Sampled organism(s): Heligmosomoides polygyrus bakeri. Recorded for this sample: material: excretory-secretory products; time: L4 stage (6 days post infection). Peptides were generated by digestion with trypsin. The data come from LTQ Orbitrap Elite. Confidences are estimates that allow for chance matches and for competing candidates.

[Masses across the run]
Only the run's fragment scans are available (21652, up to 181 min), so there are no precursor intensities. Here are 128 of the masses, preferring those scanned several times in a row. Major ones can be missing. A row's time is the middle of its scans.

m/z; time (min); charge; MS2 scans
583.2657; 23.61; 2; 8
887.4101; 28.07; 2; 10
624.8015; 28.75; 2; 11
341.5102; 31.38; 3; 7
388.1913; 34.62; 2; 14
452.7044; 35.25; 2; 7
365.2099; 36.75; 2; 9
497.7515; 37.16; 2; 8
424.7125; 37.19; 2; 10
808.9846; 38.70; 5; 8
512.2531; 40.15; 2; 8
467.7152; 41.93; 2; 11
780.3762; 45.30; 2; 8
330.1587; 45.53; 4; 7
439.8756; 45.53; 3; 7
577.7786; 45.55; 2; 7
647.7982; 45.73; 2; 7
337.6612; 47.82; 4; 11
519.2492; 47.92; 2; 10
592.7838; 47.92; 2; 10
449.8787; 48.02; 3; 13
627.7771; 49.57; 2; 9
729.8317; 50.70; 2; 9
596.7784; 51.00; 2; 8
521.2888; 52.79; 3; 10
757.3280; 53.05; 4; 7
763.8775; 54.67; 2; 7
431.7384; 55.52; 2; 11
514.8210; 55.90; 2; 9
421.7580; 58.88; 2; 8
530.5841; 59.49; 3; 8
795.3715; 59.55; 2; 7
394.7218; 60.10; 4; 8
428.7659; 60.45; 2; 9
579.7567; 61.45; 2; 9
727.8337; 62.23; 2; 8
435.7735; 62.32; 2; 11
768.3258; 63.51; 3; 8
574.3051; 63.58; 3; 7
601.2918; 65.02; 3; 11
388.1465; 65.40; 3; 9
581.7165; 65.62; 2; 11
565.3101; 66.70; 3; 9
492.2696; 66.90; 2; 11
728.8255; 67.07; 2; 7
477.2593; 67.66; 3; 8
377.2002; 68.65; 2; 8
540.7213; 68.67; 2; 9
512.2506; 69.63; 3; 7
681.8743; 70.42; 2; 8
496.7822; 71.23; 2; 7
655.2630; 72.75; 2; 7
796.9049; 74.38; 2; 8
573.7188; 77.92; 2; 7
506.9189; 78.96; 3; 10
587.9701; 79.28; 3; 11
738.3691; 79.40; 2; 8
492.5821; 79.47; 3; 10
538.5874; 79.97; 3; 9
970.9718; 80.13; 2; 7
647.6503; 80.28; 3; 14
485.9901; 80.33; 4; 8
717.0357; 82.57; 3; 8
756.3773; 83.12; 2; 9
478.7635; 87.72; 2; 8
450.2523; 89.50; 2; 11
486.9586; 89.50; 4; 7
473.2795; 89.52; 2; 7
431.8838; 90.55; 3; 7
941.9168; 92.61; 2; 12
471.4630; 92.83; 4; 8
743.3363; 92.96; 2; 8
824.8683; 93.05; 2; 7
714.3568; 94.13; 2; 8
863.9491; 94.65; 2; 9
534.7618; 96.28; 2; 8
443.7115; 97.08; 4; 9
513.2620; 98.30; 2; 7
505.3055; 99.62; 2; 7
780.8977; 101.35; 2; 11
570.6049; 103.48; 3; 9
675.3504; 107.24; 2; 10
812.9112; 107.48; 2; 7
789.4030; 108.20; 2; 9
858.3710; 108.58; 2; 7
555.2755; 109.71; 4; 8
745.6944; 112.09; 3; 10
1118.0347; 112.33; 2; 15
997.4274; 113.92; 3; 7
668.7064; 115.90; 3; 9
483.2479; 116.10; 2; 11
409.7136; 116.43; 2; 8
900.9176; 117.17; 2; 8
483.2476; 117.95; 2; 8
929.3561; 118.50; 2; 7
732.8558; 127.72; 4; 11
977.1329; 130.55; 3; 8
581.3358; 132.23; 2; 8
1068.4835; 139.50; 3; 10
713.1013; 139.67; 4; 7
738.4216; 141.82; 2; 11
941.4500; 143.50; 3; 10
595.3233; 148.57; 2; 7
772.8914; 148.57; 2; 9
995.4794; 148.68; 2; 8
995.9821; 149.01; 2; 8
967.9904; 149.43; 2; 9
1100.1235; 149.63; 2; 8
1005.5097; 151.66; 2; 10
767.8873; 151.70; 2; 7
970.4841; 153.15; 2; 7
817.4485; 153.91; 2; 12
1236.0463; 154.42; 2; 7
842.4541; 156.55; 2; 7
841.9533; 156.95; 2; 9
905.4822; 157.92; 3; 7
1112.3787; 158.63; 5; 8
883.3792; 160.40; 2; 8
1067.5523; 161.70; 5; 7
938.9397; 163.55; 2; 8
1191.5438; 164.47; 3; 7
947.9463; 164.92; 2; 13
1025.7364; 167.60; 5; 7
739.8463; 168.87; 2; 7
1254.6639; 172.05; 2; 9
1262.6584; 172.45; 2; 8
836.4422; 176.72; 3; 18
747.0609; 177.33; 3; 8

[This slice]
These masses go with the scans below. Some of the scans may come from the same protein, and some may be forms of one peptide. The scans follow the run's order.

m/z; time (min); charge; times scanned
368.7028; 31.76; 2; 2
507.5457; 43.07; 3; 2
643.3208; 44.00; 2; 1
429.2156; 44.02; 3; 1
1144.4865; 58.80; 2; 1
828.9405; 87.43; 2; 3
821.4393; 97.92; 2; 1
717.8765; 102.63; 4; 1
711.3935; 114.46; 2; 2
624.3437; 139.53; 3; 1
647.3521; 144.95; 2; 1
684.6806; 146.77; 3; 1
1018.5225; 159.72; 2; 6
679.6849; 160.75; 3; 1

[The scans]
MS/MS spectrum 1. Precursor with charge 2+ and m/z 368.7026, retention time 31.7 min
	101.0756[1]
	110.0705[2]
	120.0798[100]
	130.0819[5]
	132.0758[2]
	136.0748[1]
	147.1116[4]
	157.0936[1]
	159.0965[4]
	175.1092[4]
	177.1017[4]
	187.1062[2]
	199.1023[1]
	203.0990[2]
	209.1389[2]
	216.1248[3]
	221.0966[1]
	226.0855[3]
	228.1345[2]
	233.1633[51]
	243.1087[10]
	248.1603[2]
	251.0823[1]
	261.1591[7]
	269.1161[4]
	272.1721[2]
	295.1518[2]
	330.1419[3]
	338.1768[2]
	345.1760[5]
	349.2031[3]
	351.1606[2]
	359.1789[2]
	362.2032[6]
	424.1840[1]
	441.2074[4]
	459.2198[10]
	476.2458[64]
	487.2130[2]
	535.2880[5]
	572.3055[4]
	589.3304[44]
Match: none found

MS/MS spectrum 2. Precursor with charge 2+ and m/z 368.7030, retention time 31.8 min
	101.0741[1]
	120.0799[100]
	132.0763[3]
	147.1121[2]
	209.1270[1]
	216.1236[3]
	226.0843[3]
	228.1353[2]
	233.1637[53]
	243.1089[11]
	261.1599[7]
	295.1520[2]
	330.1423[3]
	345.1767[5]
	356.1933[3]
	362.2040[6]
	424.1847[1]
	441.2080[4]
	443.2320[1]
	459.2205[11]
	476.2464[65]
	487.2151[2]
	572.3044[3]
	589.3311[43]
Match: FLASGNK 0.35
Protein: Protein kinase domain-containing protein (HPBE_LOCUS11329, A0A3P7YJG4), if the peptide is right
Peak assignments: 120.08 imm F, 147.11 y1, 233.16 a2, 261.16 b2, 330.14 int ASGN, 459.22 y5-NH3, 476.25 b5, 572.30 y6-NH3, 589.33 y6

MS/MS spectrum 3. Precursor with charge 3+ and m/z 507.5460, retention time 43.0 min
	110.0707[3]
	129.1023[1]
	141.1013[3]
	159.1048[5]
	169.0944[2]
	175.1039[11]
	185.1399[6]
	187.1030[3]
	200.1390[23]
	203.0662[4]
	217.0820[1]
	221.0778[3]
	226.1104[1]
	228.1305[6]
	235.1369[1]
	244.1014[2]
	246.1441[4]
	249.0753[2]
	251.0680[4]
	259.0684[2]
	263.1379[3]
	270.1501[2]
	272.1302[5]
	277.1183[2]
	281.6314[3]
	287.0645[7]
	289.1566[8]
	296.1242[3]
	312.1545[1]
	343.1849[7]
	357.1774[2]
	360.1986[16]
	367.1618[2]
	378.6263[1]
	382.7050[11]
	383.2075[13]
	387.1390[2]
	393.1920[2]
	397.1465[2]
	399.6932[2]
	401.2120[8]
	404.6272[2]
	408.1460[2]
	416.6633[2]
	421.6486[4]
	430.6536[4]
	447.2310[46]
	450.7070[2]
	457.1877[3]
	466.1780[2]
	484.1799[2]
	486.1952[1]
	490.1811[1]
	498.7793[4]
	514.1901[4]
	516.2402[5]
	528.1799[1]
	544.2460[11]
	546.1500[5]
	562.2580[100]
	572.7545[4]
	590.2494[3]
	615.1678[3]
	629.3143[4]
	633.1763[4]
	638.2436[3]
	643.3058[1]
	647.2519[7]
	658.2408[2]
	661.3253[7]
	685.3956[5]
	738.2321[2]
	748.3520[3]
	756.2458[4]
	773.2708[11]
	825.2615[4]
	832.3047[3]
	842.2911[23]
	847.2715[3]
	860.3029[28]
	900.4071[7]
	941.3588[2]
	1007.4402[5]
Match: NIC(mmts)HGSDSVDSANR 0.99
Protein: Nucleoside diphosphate kinase (HPBE_LOCUS6223, A0A183FHH5)
Peak assignments: 110.07 imm H, 200.14 a2, 203.07 int SD, 259.07 int C(mmts)H-CO, 281.63 y5 2+, 287.06 int C(mmts)H, 360.20 y3, 378.63 b7-NH3 2+, 387.14 b7 2+, 397.15 int HGSD, 421.65 b8-H2O 2+, 430.65 b8 2+, 447.23 y4, 486.20 a4, 514.19 b4, 544.25 y5-H2O, 562.26 y5, 572.75 y11 2+, 638.24 y12-H2O 2+, 647.25 y12 2+, 658.24 b6, 661.33 y6, 748.35 y7, 756.25 b7-NH3, 773.27 b7, 832.30 a8, 842.29 b8-H2O, 860.30 b8, 941.36 b9-H2O, 1007.44 y10

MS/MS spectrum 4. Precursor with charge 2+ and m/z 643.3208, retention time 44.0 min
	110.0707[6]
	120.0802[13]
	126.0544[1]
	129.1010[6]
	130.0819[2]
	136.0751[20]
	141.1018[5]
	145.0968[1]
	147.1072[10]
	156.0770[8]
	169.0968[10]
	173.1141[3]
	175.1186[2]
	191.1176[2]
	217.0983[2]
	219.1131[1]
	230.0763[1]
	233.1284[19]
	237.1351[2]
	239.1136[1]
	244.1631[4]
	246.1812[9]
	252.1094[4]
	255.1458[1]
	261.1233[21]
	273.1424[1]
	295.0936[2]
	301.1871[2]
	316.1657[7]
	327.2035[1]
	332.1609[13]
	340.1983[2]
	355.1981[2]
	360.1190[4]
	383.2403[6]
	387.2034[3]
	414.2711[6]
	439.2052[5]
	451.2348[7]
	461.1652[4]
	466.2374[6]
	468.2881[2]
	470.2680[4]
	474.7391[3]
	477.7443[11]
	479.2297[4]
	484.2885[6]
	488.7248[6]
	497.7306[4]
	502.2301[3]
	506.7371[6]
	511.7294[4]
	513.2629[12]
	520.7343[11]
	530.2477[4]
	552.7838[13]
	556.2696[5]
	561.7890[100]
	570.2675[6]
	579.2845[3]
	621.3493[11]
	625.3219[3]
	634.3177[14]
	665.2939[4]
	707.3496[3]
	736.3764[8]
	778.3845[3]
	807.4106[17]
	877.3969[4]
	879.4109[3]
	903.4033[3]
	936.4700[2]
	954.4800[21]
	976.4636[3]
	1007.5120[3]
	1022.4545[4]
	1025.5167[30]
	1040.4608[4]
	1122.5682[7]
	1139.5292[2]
Match: YPAFADHTHVK 0.99
Protein: Novel secreted protein 4 (nsp-4, G3C8V6)
Peak assignments: 110.07 imm H, 120.08 imm F, 129.10 y1-H2O, 136.08 imm Y, 141.10 int PA-CO, 169.10 int PA, 191.12 int AF-CO, 219.11 int AF, 233.13 a2, 237.14 int HV, 239.11 int HT, 246.18 y2, 261.12 b2, 316.17 int PAF, 332.16 b3, 383.24 y3, 387.20 int PAFA, 451.23 a4, 477.74 y8 2+, 479.23 b4, 484.29 y4, 502.23 int PAFAD, 511.73 b9-H2O 2+, 513.26 y9 2+, 520.73 b9 2+, 552.78 y10-H2O 2+, 561.79 y10 2+, 570.27 b10 2+, 621.35 y5, 634.32 parent-H2O 2+, 665.29 b6, 736.38 y6, 807.41 y7, 903.40 b8, 936.47 y8-H2O, 954.48 y8, 1007.51 y9-H2O, 1022.45 b9-H2O, 1025.52 y9, 1040.46 b9, 1122.57 y10, 1139.53 b10

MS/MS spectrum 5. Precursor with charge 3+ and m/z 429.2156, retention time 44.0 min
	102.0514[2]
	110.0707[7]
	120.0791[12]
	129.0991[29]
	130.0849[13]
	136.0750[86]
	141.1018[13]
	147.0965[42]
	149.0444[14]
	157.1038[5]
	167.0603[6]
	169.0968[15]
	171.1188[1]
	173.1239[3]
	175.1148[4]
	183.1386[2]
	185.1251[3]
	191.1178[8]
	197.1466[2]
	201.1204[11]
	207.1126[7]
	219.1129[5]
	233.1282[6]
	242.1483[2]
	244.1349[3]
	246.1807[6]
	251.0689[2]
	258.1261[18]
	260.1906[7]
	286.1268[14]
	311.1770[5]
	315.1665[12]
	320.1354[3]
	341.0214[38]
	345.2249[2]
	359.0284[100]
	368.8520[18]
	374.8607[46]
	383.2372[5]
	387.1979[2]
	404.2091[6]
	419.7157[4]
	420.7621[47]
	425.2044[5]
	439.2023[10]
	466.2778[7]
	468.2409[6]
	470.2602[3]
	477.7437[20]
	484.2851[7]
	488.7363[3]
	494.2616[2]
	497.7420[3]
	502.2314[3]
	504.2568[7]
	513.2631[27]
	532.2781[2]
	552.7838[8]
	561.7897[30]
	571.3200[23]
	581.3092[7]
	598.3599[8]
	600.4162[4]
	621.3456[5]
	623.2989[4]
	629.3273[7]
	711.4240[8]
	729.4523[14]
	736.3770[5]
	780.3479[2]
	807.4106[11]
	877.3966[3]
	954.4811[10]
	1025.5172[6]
Same neutral mass as scan 4, in a different charge state and at about the same time. The peaks in common include scan 4's y5, y6, y7, y8, y8 2+, y9, y9 2+ and y10 2+.
Match: YPAFADHTHVK 0.99
Protein: Novel secreted protein 4 (nsp-4, G3C8V6)
Peak assignments: 110.07 imm H, 120.08 imm F, 130.08 y1-NH3, 136.08 imm Y, 233.13 a2, 246.18 y2, 311.18 y5 2+, 374.86 y10 3+, 383.24 y3, 404.21 y7 2+, 466.28 y4-H2O, 477.74 y8 2+, 484.29 y4, 502.23 int PAFAD, 504.26 y9-H2O 2+, 513.26 y9 2+, 552.78 y10-H2O 2+, 561.79 y10 2+, 621.35 y5, 736.38 y6, 807.41 y7, 954.48 y8, 1025.52 y9

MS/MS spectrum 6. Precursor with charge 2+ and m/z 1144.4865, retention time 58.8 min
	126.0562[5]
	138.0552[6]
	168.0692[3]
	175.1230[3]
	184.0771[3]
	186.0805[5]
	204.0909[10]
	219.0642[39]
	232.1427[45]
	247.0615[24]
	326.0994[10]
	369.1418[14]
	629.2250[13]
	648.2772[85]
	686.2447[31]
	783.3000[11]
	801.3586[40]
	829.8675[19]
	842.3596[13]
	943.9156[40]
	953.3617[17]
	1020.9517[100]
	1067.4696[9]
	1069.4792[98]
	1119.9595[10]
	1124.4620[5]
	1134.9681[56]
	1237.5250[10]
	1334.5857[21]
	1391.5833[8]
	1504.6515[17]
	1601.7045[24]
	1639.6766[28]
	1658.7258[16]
Match: no reliable match

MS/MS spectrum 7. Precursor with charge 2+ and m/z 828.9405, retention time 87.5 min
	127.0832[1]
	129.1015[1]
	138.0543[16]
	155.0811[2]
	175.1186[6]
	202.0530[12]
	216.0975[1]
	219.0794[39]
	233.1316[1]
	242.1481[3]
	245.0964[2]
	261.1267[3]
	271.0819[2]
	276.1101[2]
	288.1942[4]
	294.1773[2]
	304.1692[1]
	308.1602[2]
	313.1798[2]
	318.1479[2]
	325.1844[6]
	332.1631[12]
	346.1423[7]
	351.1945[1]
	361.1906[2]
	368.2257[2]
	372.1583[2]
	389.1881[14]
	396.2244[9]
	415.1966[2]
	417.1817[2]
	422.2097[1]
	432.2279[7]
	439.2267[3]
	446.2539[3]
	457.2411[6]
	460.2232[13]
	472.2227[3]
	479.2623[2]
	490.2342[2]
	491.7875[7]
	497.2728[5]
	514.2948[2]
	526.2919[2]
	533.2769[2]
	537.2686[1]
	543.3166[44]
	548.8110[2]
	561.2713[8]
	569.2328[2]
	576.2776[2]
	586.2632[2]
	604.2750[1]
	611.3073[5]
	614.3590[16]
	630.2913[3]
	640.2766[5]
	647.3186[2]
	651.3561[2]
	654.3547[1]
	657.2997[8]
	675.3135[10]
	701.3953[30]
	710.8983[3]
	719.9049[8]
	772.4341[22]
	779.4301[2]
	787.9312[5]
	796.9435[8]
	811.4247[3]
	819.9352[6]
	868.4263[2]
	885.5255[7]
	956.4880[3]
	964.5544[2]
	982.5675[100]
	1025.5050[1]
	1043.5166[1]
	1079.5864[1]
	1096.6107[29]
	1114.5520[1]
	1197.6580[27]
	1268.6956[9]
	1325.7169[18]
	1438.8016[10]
Match: AM(ox)LGATNPLASAPGTIR 0.99
Protein: Nucleoside diphosphate kinase (HPBE_LOCUS6223, A0A183FHH5)
Peak assignments: 155.08 b2-CH4SO, 175.12 y1, 216.10 int TN, 219.08 b2, 233.13 int M(ox)L-CO, 242.15 int LGA, 261.13 int M(ox)L, 304.17 a3, 318.15 int M(ox)LG, 325.18 b4-CH4SO, 332.16 b3, 361.19 a4, 389.19 b4, 396.22 b5-CH4SO, 432.23 a5, 460.22 b5, 491.79 y10 2+, 497.27 b6-CH4SO, 526.29 y5-NH3, 533.28 a6, 548.81 y11 2+, 561.27 b6, 614.36 y6, 647.32 a7, 654.35 y14-H2O 2+, 657.30 b7-H2O, 675.31 b7, 701.40 y7, 710.90 y15-H2O 2+, 719.90 y15 2+, 772.43 y8, 796.94 parent-CH4SO 2+, 819.94 parent-H2O 2+, 868.43 b9-NH3, 885.53 y9, 956.49 b10, 964.55 y10-H2O, 982.57 y10, 1025.51 b11-H2O, 1043.52 b11, 1079.59 y11-NH3, 1096.61 y11, 1114.55 b12, 1197.66 y12, 1268.70 y13, 1325.72 y14, 1438.80 y15

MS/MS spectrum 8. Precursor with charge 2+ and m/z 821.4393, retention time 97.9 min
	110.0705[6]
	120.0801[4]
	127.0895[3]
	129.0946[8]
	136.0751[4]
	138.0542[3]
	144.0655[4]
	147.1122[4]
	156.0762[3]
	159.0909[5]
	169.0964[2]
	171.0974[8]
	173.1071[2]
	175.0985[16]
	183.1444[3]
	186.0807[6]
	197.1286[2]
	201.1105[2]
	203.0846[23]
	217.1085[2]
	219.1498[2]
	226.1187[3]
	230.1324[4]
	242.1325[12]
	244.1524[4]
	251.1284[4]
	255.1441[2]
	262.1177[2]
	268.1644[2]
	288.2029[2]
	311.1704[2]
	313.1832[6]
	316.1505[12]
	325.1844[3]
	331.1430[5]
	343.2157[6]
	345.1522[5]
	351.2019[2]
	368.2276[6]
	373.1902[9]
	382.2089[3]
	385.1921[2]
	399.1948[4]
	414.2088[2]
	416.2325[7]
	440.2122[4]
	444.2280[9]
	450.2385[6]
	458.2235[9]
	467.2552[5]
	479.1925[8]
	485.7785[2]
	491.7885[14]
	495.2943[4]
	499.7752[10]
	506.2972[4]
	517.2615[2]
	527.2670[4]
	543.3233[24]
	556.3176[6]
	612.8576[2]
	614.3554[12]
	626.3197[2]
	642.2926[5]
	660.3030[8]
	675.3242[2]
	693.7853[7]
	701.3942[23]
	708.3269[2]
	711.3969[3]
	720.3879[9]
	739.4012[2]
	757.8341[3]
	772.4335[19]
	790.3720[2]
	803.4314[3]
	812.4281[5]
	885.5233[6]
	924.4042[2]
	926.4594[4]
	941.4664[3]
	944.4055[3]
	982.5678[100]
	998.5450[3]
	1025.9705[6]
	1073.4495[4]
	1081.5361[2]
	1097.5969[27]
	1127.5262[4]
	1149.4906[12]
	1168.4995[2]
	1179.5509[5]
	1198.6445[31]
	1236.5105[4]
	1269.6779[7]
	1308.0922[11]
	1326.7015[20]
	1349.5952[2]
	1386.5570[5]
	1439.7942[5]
Compared with scan 7, the neutral mass is about 15.00 Da lighter. The peaks in common include scan 7's y6, y7, y8, y9, y10 and y10 2+. Moved by the same mass: that scan's b7 to 660.30, b10 to 941.47.
Match: AMLGATN(deam)PLASAPGTIR 0.90
Protein: Nucleoside diphosphate kinase (HPBE_LOCUS6223, A0A183FHH5)
Peak assignments: 169.10 int AP, 203.08 b2, 226.12 int APG, 288.20 y2, 373.19 b4, 416.23 a5, 444.23 b5, 491.79 y10 2+, 527.27 b6-H2O, 543.32 y5, 614.36 y6, 642.29 b7-H2O, 660.30 b7, 701.39 y7, 711.40 y15-H2O 2+, 772.43 y8, 812.43 parent-H2O 2+, 885.52 y9, 941.47 b10, 982.57 y10, 1081.54 b12-H2O, 1097.60 y11, 1198.64 y12, 1269.68 y13, 1326.70 y14, 1439.79 y15

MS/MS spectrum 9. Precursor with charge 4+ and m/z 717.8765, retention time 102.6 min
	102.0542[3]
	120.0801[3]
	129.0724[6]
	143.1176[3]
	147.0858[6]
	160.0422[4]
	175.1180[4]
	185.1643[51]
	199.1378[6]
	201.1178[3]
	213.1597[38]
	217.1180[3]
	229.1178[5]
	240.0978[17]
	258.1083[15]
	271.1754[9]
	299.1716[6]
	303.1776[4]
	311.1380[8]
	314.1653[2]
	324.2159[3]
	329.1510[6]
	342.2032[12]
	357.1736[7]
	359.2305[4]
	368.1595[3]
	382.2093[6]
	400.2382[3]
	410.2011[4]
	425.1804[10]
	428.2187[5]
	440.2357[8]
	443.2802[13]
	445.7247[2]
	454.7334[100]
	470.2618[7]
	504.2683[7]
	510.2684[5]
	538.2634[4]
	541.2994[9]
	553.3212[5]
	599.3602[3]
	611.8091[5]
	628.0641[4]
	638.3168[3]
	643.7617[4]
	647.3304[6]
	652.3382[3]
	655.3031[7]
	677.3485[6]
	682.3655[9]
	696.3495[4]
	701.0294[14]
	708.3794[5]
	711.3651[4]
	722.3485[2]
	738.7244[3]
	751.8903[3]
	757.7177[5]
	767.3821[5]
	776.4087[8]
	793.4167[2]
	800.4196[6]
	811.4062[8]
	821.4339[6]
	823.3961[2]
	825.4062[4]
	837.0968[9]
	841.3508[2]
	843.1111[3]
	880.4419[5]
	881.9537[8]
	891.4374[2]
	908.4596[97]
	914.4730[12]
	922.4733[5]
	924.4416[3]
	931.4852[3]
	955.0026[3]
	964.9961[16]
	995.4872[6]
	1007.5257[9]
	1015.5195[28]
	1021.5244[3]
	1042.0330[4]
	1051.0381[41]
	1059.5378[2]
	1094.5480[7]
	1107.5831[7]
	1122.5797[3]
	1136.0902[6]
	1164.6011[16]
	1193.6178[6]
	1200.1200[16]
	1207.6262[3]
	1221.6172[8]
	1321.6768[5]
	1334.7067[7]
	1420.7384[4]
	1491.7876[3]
Match: IVEQAGGIATTGEGHILDVVPEEIHQR 0.99
Protein: fructose-bisphosphatase (HPBE_LOCUS16300, A0A3P8BJH0)
Peak assignments: 102.05 imm E, 175.12 y1, 185.16 a2, 213.16 b2, 229.12 int VE, 240.10 int EQ-H2O, 258.11 int EQ, 299.17 int AGGI, 303.18 y2, 342.20 b3, 440.24 y3, 445.72 y7-H2O 2+, 454.73 y7 2+, 470.26 b4, 504.27 y8 2+, 541.30 b5, 553.32 y4, 638.32 b7-NH3, 677.35 y18 3+, 682.37 y5, 701.03 y19 3+, 738.72 y20 3+, 800.42 y23 3+, 811.41 y6, 821.43 y14 2+, 881.95 b18 2+, 891.44 y7-NH3, 908.46 y7, 914.47 y16 2+, 922.47 b19-H2O 2+, 931.49 b19 2+, 965.00 y17 2+, 1007.53 y8, 1015.52 y18 2+, 1042.03 y19-H2O 2+, 1051.04 y19 2+, 1107.58 y20 2+, 1136.09 y21 2+, 1164.60 y22 2+, 1200.12 y23 2+, 1221.62 y10, 1334.71 y11

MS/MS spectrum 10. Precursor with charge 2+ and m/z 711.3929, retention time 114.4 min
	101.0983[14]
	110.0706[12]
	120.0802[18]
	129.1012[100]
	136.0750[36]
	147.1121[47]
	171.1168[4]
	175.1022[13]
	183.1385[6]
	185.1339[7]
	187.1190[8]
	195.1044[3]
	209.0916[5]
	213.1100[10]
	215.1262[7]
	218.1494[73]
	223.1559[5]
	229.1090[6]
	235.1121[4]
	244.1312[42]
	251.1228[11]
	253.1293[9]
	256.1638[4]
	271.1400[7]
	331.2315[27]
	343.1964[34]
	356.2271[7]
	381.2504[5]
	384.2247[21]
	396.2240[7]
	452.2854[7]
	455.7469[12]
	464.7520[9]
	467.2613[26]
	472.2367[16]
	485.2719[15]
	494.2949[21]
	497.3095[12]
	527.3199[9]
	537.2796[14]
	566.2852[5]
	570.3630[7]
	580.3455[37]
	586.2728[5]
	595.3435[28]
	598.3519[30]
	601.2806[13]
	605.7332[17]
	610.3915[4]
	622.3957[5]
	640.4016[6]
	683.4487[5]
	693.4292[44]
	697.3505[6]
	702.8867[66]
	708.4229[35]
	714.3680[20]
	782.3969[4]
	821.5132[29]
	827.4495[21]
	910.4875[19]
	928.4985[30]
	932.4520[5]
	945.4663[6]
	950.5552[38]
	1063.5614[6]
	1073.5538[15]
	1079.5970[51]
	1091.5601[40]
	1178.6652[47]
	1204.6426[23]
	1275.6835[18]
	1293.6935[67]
Match: KDVEELLTYLAK 0.90
Protein: fructose-bisphosphatase (HPBE_LOCUS16300, A0A3P8BJH0)
Peak assignments: 129.10 y1-H2O, 136.08 imm Y, 147.11 y1, 218.15 y2, 244.13 b2, 331.23 y3, 343.20 b3, 455.75 b8-H2O 2+, 464.75 b8 2+, 467.26 y8-NH3 2+, 472.24 b4, 494.29 y4, 537.28 b9-H2O 2+, 595.34 y5, 601.28 b5, 702.89 parent-NH3 2+, 708.42 y6, 714.37 b6, 821.51 y7, 827.45 b7, 910.49 b8-H2O, 928.50 b8, 950.56 y8, 1063.56 a9, 1073.55 b9-H2O, 1079.60 y9, 1091.56 b9, 1178.67 y10, 1204.64 b10, 1275.68 b11, 1293.69 y11

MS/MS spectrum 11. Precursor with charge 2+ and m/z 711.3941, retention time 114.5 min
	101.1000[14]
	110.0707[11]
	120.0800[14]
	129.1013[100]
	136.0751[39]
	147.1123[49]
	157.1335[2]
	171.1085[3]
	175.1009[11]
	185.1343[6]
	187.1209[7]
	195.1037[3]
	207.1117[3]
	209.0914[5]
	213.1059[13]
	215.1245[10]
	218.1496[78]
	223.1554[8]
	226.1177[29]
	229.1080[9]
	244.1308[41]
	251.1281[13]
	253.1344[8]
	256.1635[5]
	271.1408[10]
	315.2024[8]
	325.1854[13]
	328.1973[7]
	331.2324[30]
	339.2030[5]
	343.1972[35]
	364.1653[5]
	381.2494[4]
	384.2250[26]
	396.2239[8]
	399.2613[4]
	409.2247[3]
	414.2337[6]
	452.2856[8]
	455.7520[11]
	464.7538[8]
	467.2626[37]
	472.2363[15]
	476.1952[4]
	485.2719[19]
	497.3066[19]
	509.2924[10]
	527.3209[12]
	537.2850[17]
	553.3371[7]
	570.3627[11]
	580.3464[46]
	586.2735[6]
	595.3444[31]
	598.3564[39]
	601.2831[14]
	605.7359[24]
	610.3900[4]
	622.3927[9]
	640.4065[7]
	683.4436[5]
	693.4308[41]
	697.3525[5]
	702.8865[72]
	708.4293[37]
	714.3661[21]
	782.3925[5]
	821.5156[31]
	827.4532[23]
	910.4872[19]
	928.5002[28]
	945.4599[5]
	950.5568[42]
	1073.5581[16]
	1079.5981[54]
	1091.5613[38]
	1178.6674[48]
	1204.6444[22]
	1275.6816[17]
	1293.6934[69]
Same precursor as scan 10 and at about the same time. Shared peaks include that scan's y3, y5, y6, y7, y8, y9, y10 and y11.
Match: KDVEELLTYLAK 0.90
Protein: fructose-bisphosphatase (HPBE_LOCUS16300, A0A3P8BJH0)
Peak assignments: 129.10 y1-H2O, 136.08 imm Y, 147.11 y1, 218.15 y2, 226.12 b2-H2O, 244.13 b2, 315.20 a3, 325.19 b3-H2O, 331.23 y3, 343.20 b3, 414.23 b7 2+, 455.75 b8-H2O 2+, 464.75 b8 2+, 472.24 b4, 595.34 y5, 601.28 b5, 702.89 parent-NH3 2+, 708.43 y6, 714.37 b6, 821.52 y7, 827.45 b7, 910.49 b8-H2O, 928.50 b8, 950.56 y8, 1073.56 b9-H2O, 1079.60 y9, 1091.56 b9, 1178.67 y10, 1204.64 b10, 1275.68 b11, 1293.69 y11

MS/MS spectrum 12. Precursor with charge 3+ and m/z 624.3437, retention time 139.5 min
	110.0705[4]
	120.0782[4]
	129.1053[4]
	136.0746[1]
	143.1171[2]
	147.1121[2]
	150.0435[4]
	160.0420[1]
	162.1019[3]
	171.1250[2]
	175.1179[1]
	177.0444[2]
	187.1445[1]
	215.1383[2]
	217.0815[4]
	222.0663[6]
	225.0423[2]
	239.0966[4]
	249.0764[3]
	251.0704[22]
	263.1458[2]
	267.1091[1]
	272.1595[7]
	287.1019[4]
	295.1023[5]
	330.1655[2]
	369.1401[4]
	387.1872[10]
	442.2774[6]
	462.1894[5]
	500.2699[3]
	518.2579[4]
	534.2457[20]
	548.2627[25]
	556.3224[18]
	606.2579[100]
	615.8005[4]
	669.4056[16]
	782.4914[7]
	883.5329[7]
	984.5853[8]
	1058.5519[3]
Match: DTIGIGGGDVTTLLNGLPR at M+2 0.99
Protein: Novel secreted protein 4 (nsp-4, G3C8V6)
Peak assignments: 175.12 y1, 217.08 b2, 272.16 int TIG, 330.17 b3, 387.19 b4, 442.28 y4, 500.27 b5, 556.32 y5, 669.41 y6, 782.49 y7, 883.53 y8, 984.59 y9

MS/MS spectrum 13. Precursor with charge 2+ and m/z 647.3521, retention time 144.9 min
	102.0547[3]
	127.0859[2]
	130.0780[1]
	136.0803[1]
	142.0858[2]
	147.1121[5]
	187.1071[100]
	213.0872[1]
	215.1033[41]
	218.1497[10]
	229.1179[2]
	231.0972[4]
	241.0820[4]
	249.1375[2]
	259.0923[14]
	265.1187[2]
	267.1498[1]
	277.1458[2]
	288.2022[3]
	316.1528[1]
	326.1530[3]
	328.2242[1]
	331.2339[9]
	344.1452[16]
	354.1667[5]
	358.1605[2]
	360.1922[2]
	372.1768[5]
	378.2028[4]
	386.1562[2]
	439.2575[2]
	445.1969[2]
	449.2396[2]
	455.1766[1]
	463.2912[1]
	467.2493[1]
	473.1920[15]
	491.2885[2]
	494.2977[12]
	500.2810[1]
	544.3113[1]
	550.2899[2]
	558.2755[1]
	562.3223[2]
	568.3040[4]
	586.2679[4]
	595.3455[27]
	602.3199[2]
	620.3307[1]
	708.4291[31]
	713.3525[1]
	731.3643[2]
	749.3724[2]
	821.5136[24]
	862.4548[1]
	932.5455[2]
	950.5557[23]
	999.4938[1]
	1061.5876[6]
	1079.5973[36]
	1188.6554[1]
Compared with scan 10, the neutral mass is about 128.08 Da lighter. Recurring here: scan 10's y2, y3, y4, y5, y6, y7, y8 and y9. Moved by the same mass: scan 10's b5 to 473.19 (b4 here).
Match: DVEELLTYLAK 0.99
Protein: fructose-bisphosphatase (HPBE_LOCUS16300, A0A3P8BJH0)
Peak assignments: 102.05 imm E, 147.11 y1, 187.11 a2, 215.10 b2, 218.15 y2, 229.12 int VE, 231.10 int EE-CO, 241.08 int EE-H2O, 259.09 int EE, 265.12 int TY, 316.15 a3, 328.22 int LLT, 331.23 y3, 344.15 b3, 354.17 int EEL-H2O, 358.16 int VEE, 360.19 int LTY-H2O, 372.18 int EEL, 378.20 int LTY, 449.24 int TYLA, 455.18 b4-H2O, 473.19 b4, 491.29 int LLTY, 494.30 y4, 558.28 a5, 586.27 b5, 595.35 y5, 708.43 y6, 821.51 y7, 932.55 y8-H2O, 950.56 y8, 1061.59 y9-H2O, 1079.60 y9

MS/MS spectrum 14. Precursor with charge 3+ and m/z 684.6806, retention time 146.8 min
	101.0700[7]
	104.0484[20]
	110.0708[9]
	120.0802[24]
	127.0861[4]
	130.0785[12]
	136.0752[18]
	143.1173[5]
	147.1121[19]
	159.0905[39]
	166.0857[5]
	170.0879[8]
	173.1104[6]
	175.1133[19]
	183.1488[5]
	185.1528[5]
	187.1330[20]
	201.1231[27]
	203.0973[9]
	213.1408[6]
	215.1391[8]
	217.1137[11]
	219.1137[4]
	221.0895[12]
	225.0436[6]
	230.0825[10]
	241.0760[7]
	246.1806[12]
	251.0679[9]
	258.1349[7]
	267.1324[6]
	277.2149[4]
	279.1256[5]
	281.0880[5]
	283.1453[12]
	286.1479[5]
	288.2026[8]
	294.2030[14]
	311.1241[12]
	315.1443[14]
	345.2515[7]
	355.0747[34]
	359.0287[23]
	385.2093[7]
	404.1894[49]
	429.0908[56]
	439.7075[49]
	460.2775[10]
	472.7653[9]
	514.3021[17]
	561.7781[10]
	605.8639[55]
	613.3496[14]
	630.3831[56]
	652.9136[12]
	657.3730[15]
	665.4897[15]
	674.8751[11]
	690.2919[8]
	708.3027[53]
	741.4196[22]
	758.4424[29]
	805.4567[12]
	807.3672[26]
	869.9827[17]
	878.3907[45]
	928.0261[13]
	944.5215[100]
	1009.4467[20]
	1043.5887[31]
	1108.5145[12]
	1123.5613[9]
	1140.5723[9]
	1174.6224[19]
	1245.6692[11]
Match: YM(ox)GSGPVVAMVWQGLDVVK 0.99
Protein: Nucleoside diphosphate kinase (HPBE_LOCUS6223, A0A183FHH5)
Peak assignments: 101.07 imm Q, 136.08 imm Y, 147.11 y1, 159.09 imm W, 246.18 y2, 315.14 int WQ, 345.25 y3, 385.21 int GLDV, 460.28 y4, 472.77 y8 2+, 613.35 y6-NH3, 630.38 y6, 690.29 b7-H2O, 708.30 b7, 741.42 y7-NH3, 758.44 y7, 807.37 b8, 944.52 y8, 1009.45 b10, 1043.59 y9, 1108.51 b11, 1174.62 y10, 1245.67 y11

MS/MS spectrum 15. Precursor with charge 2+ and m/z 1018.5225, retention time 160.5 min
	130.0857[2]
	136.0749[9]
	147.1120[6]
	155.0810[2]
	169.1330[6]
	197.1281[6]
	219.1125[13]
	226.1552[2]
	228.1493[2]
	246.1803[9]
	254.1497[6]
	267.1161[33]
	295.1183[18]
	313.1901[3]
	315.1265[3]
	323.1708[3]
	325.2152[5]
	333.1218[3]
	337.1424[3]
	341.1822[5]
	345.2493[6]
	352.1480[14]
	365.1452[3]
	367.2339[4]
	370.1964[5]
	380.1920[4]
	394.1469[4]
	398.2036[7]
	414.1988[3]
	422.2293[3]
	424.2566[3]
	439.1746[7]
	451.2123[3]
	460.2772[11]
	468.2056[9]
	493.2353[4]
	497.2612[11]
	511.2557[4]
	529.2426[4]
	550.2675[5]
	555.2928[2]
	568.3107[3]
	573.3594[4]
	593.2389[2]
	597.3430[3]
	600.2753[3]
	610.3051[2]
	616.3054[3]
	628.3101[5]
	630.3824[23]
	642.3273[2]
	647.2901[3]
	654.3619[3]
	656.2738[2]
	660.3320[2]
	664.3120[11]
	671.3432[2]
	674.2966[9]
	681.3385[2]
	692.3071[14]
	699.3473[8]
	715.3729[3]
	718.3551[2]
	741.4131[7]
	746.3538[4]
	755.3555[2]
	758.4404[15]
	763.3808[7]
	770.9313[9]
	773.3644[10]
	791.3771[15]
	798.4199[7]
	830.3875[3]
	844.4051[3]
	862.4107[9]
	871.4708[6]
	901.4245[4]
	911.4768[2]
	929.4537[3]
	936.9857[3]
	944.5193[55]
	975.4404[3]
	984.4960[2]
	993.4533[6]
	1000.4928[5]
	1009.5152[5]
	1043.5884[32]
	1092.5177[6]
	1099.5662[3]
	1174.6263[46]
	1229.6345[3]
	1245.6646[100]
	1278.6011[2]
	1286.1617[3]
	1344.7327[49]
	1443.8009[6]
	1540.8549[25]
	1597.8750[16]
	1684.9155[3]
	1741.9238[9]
Compared with scan 14, the neutral mass is about 15.99 Da lighter. Shared peaks include scan 14's y3, y4, y6, y7, y8, y9, y10 and y11. Shifted by that mass: scan 14's b7 to 692.31, b8 to 791.38, b10 to 993.45, b11 to 1092.52.
Match: YMGSGPVVAMVWQGLDVVK 0.99
Protein: Nucleoside diphosphate kinase (HPBE_LOCUS6223, A0A183FHH5)
Peak assignments: 130.09 y1-NH3, 136.07 imm Y, 147.11 y1, 155.08 int GP, 169.13 int PV-CO, 197.13 int PV, 246.18 y2, 254.15 int GPV, 267.12 a2, 333.12 int MGSG, 341.18 int SGPV, 345.25 y3, 367.23 int PVVA, 414.20 int QGLD, 460.28 y4, 573.36 y5, 593.24 b6, 597.34 int PVVAMV, 630.38 y6, 664.31 a7, 674.30 b7-H2O, 692.31 b7, 741.41 y7-NH3, 758.44 y7, 763.38 a8, 770.93 y14 2+, 773.36 b8-H2O, 791.38 b8, 844.41 b9-H2O, 862.41 b9, 871.47 y17 2+, 936.99 y18 2+, 944.52 y8, 975.44 b10-H2O, 993.45 b10, 1009.52 parent-H2O 2+, 1043.59 y9, 1092.52 b11, 1174.63 y10, 1245.66 y11, 1278.60 b12, 1344.73 y12, 1443.80 y13, 1540.85 y14, 1597.88 y15, 1684.92 y16, 1741.92 y17

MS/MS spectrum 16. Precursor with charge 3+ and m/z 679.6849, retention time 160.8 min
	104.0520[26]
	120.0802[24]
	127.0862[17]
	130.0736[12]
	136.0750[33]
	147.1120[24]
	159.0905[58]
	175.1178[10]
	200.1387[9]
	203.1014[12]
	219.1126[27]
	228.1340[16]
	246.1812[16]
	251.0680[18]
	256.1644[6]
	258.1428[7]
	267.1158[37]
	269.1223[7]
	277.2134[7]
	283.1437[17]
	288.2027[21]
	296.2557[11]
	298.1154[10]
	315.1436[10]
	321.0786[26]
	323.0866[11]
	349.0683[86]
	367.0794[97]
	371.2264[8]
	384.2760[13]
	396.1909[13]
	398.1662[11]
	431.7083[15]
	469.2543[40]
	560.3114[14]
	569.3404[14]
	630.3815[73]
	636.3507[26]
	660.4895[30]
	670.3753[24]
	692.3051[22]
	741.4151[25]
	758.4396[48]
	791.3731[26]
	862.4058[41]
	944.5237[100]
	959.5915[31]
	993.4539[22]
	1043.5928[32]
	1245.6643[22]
Match: YMGSGPVVAMVWQGLDVVK at M+1 0.99
Protein: Nucleoside diphosphate kinase (HPBE_LOCUS6223, A0A183FHH5)
Peak assignments: 104.05 imm M, 136.08 imm Y, 147.11 y1, 159.09 imm W, 246.18 y2, 267.12 a2, 315.14 int WQ, 630.38 y6, 692.31 b7, 741.42 y7-NH3, 758.44 y7, 791.37 b8, 862.41 b9, 944.52 y8, 993.45 b10, 1043.59 y9, 1245.66 y11

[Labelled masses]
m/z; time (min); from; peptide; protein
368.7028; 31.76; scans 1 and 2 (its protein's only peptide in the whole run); FLASGNK (only a guess); Protein kinase domain-containing protein (A0A3P7YJG4), if the peptide is right (rests on one peptide)
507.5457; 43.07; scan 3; NIC(mmts)HGSDSVDSANR; Nucleoside diphosphate kinase (A0A183FHH5)
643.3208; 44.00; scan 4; YPAFADHTHVK; nsp-4
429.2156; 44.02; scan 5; YPAFADHTHVK; nsp-4
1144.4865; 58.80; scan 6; unknown; -
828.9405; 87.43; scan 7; AM(ox)LGATNPLASAPGTIR; Nucleoside diphosphate kinase (A0A183FHH5)
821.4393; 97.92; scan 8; AMLGATN(deam)PLASAPGTIR; Nucleoside diphosphate kinase (A0A183FHH5)
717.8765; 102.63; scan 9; IVEQAGGIATTGEGHILDVVPEEIHQR; fructose-bisphosphatase (A0A3P8BJH0)
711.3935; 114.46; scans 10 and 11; KDVEELLTYLAK; fructose-bisphosphatase (A0A3P8BJH0)
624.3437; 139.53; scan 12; DTIGIGGGDVTTLLNGLPR at M+2; nsp-4
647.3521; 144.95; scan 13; DVEELLTYLAK; fructose-bisphosphatase (A0A3P8BJH0)
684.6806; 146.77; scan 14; YM(ox)GSGPVVAMVWQGLDVVK; Nucleoside diphosphate kinase (A0A183FHH5)
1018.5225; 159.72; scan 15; YMGSGPVVAMVWQGLDVVK; Nucleoside diphosphate kinase (A0A183FHH5)
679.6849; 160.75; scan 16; YMGSGPVVAMVWQGLDVVK at M+1; Nucleoside diphosphate kinase (A0A183FHH5)

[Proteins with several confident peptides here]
- Scans 3, 7, 8, 14, 15 and 16: 3 peptides of Nucleoside diphosphate kinase (HPBE_LOCUS6223, A0A183FHH5). These scans cover residues 96-114, 118-134 and 144-157 of its 182 residues.
- Scans 4, 5 and 12: 2 peptides of Novel secreted protein 4 (nsp-4, G3C8V6). These scans cover residues 88-106 and 130-140 of its 155 residues.
- Scans 9, 10, 11 and 13: 3 peptides of fructose-bisphosphatase (HPBE_LOCUS16300, A0A3P8BJH0). These scans cover residues 206-232 and 241-252 of its 255 residues.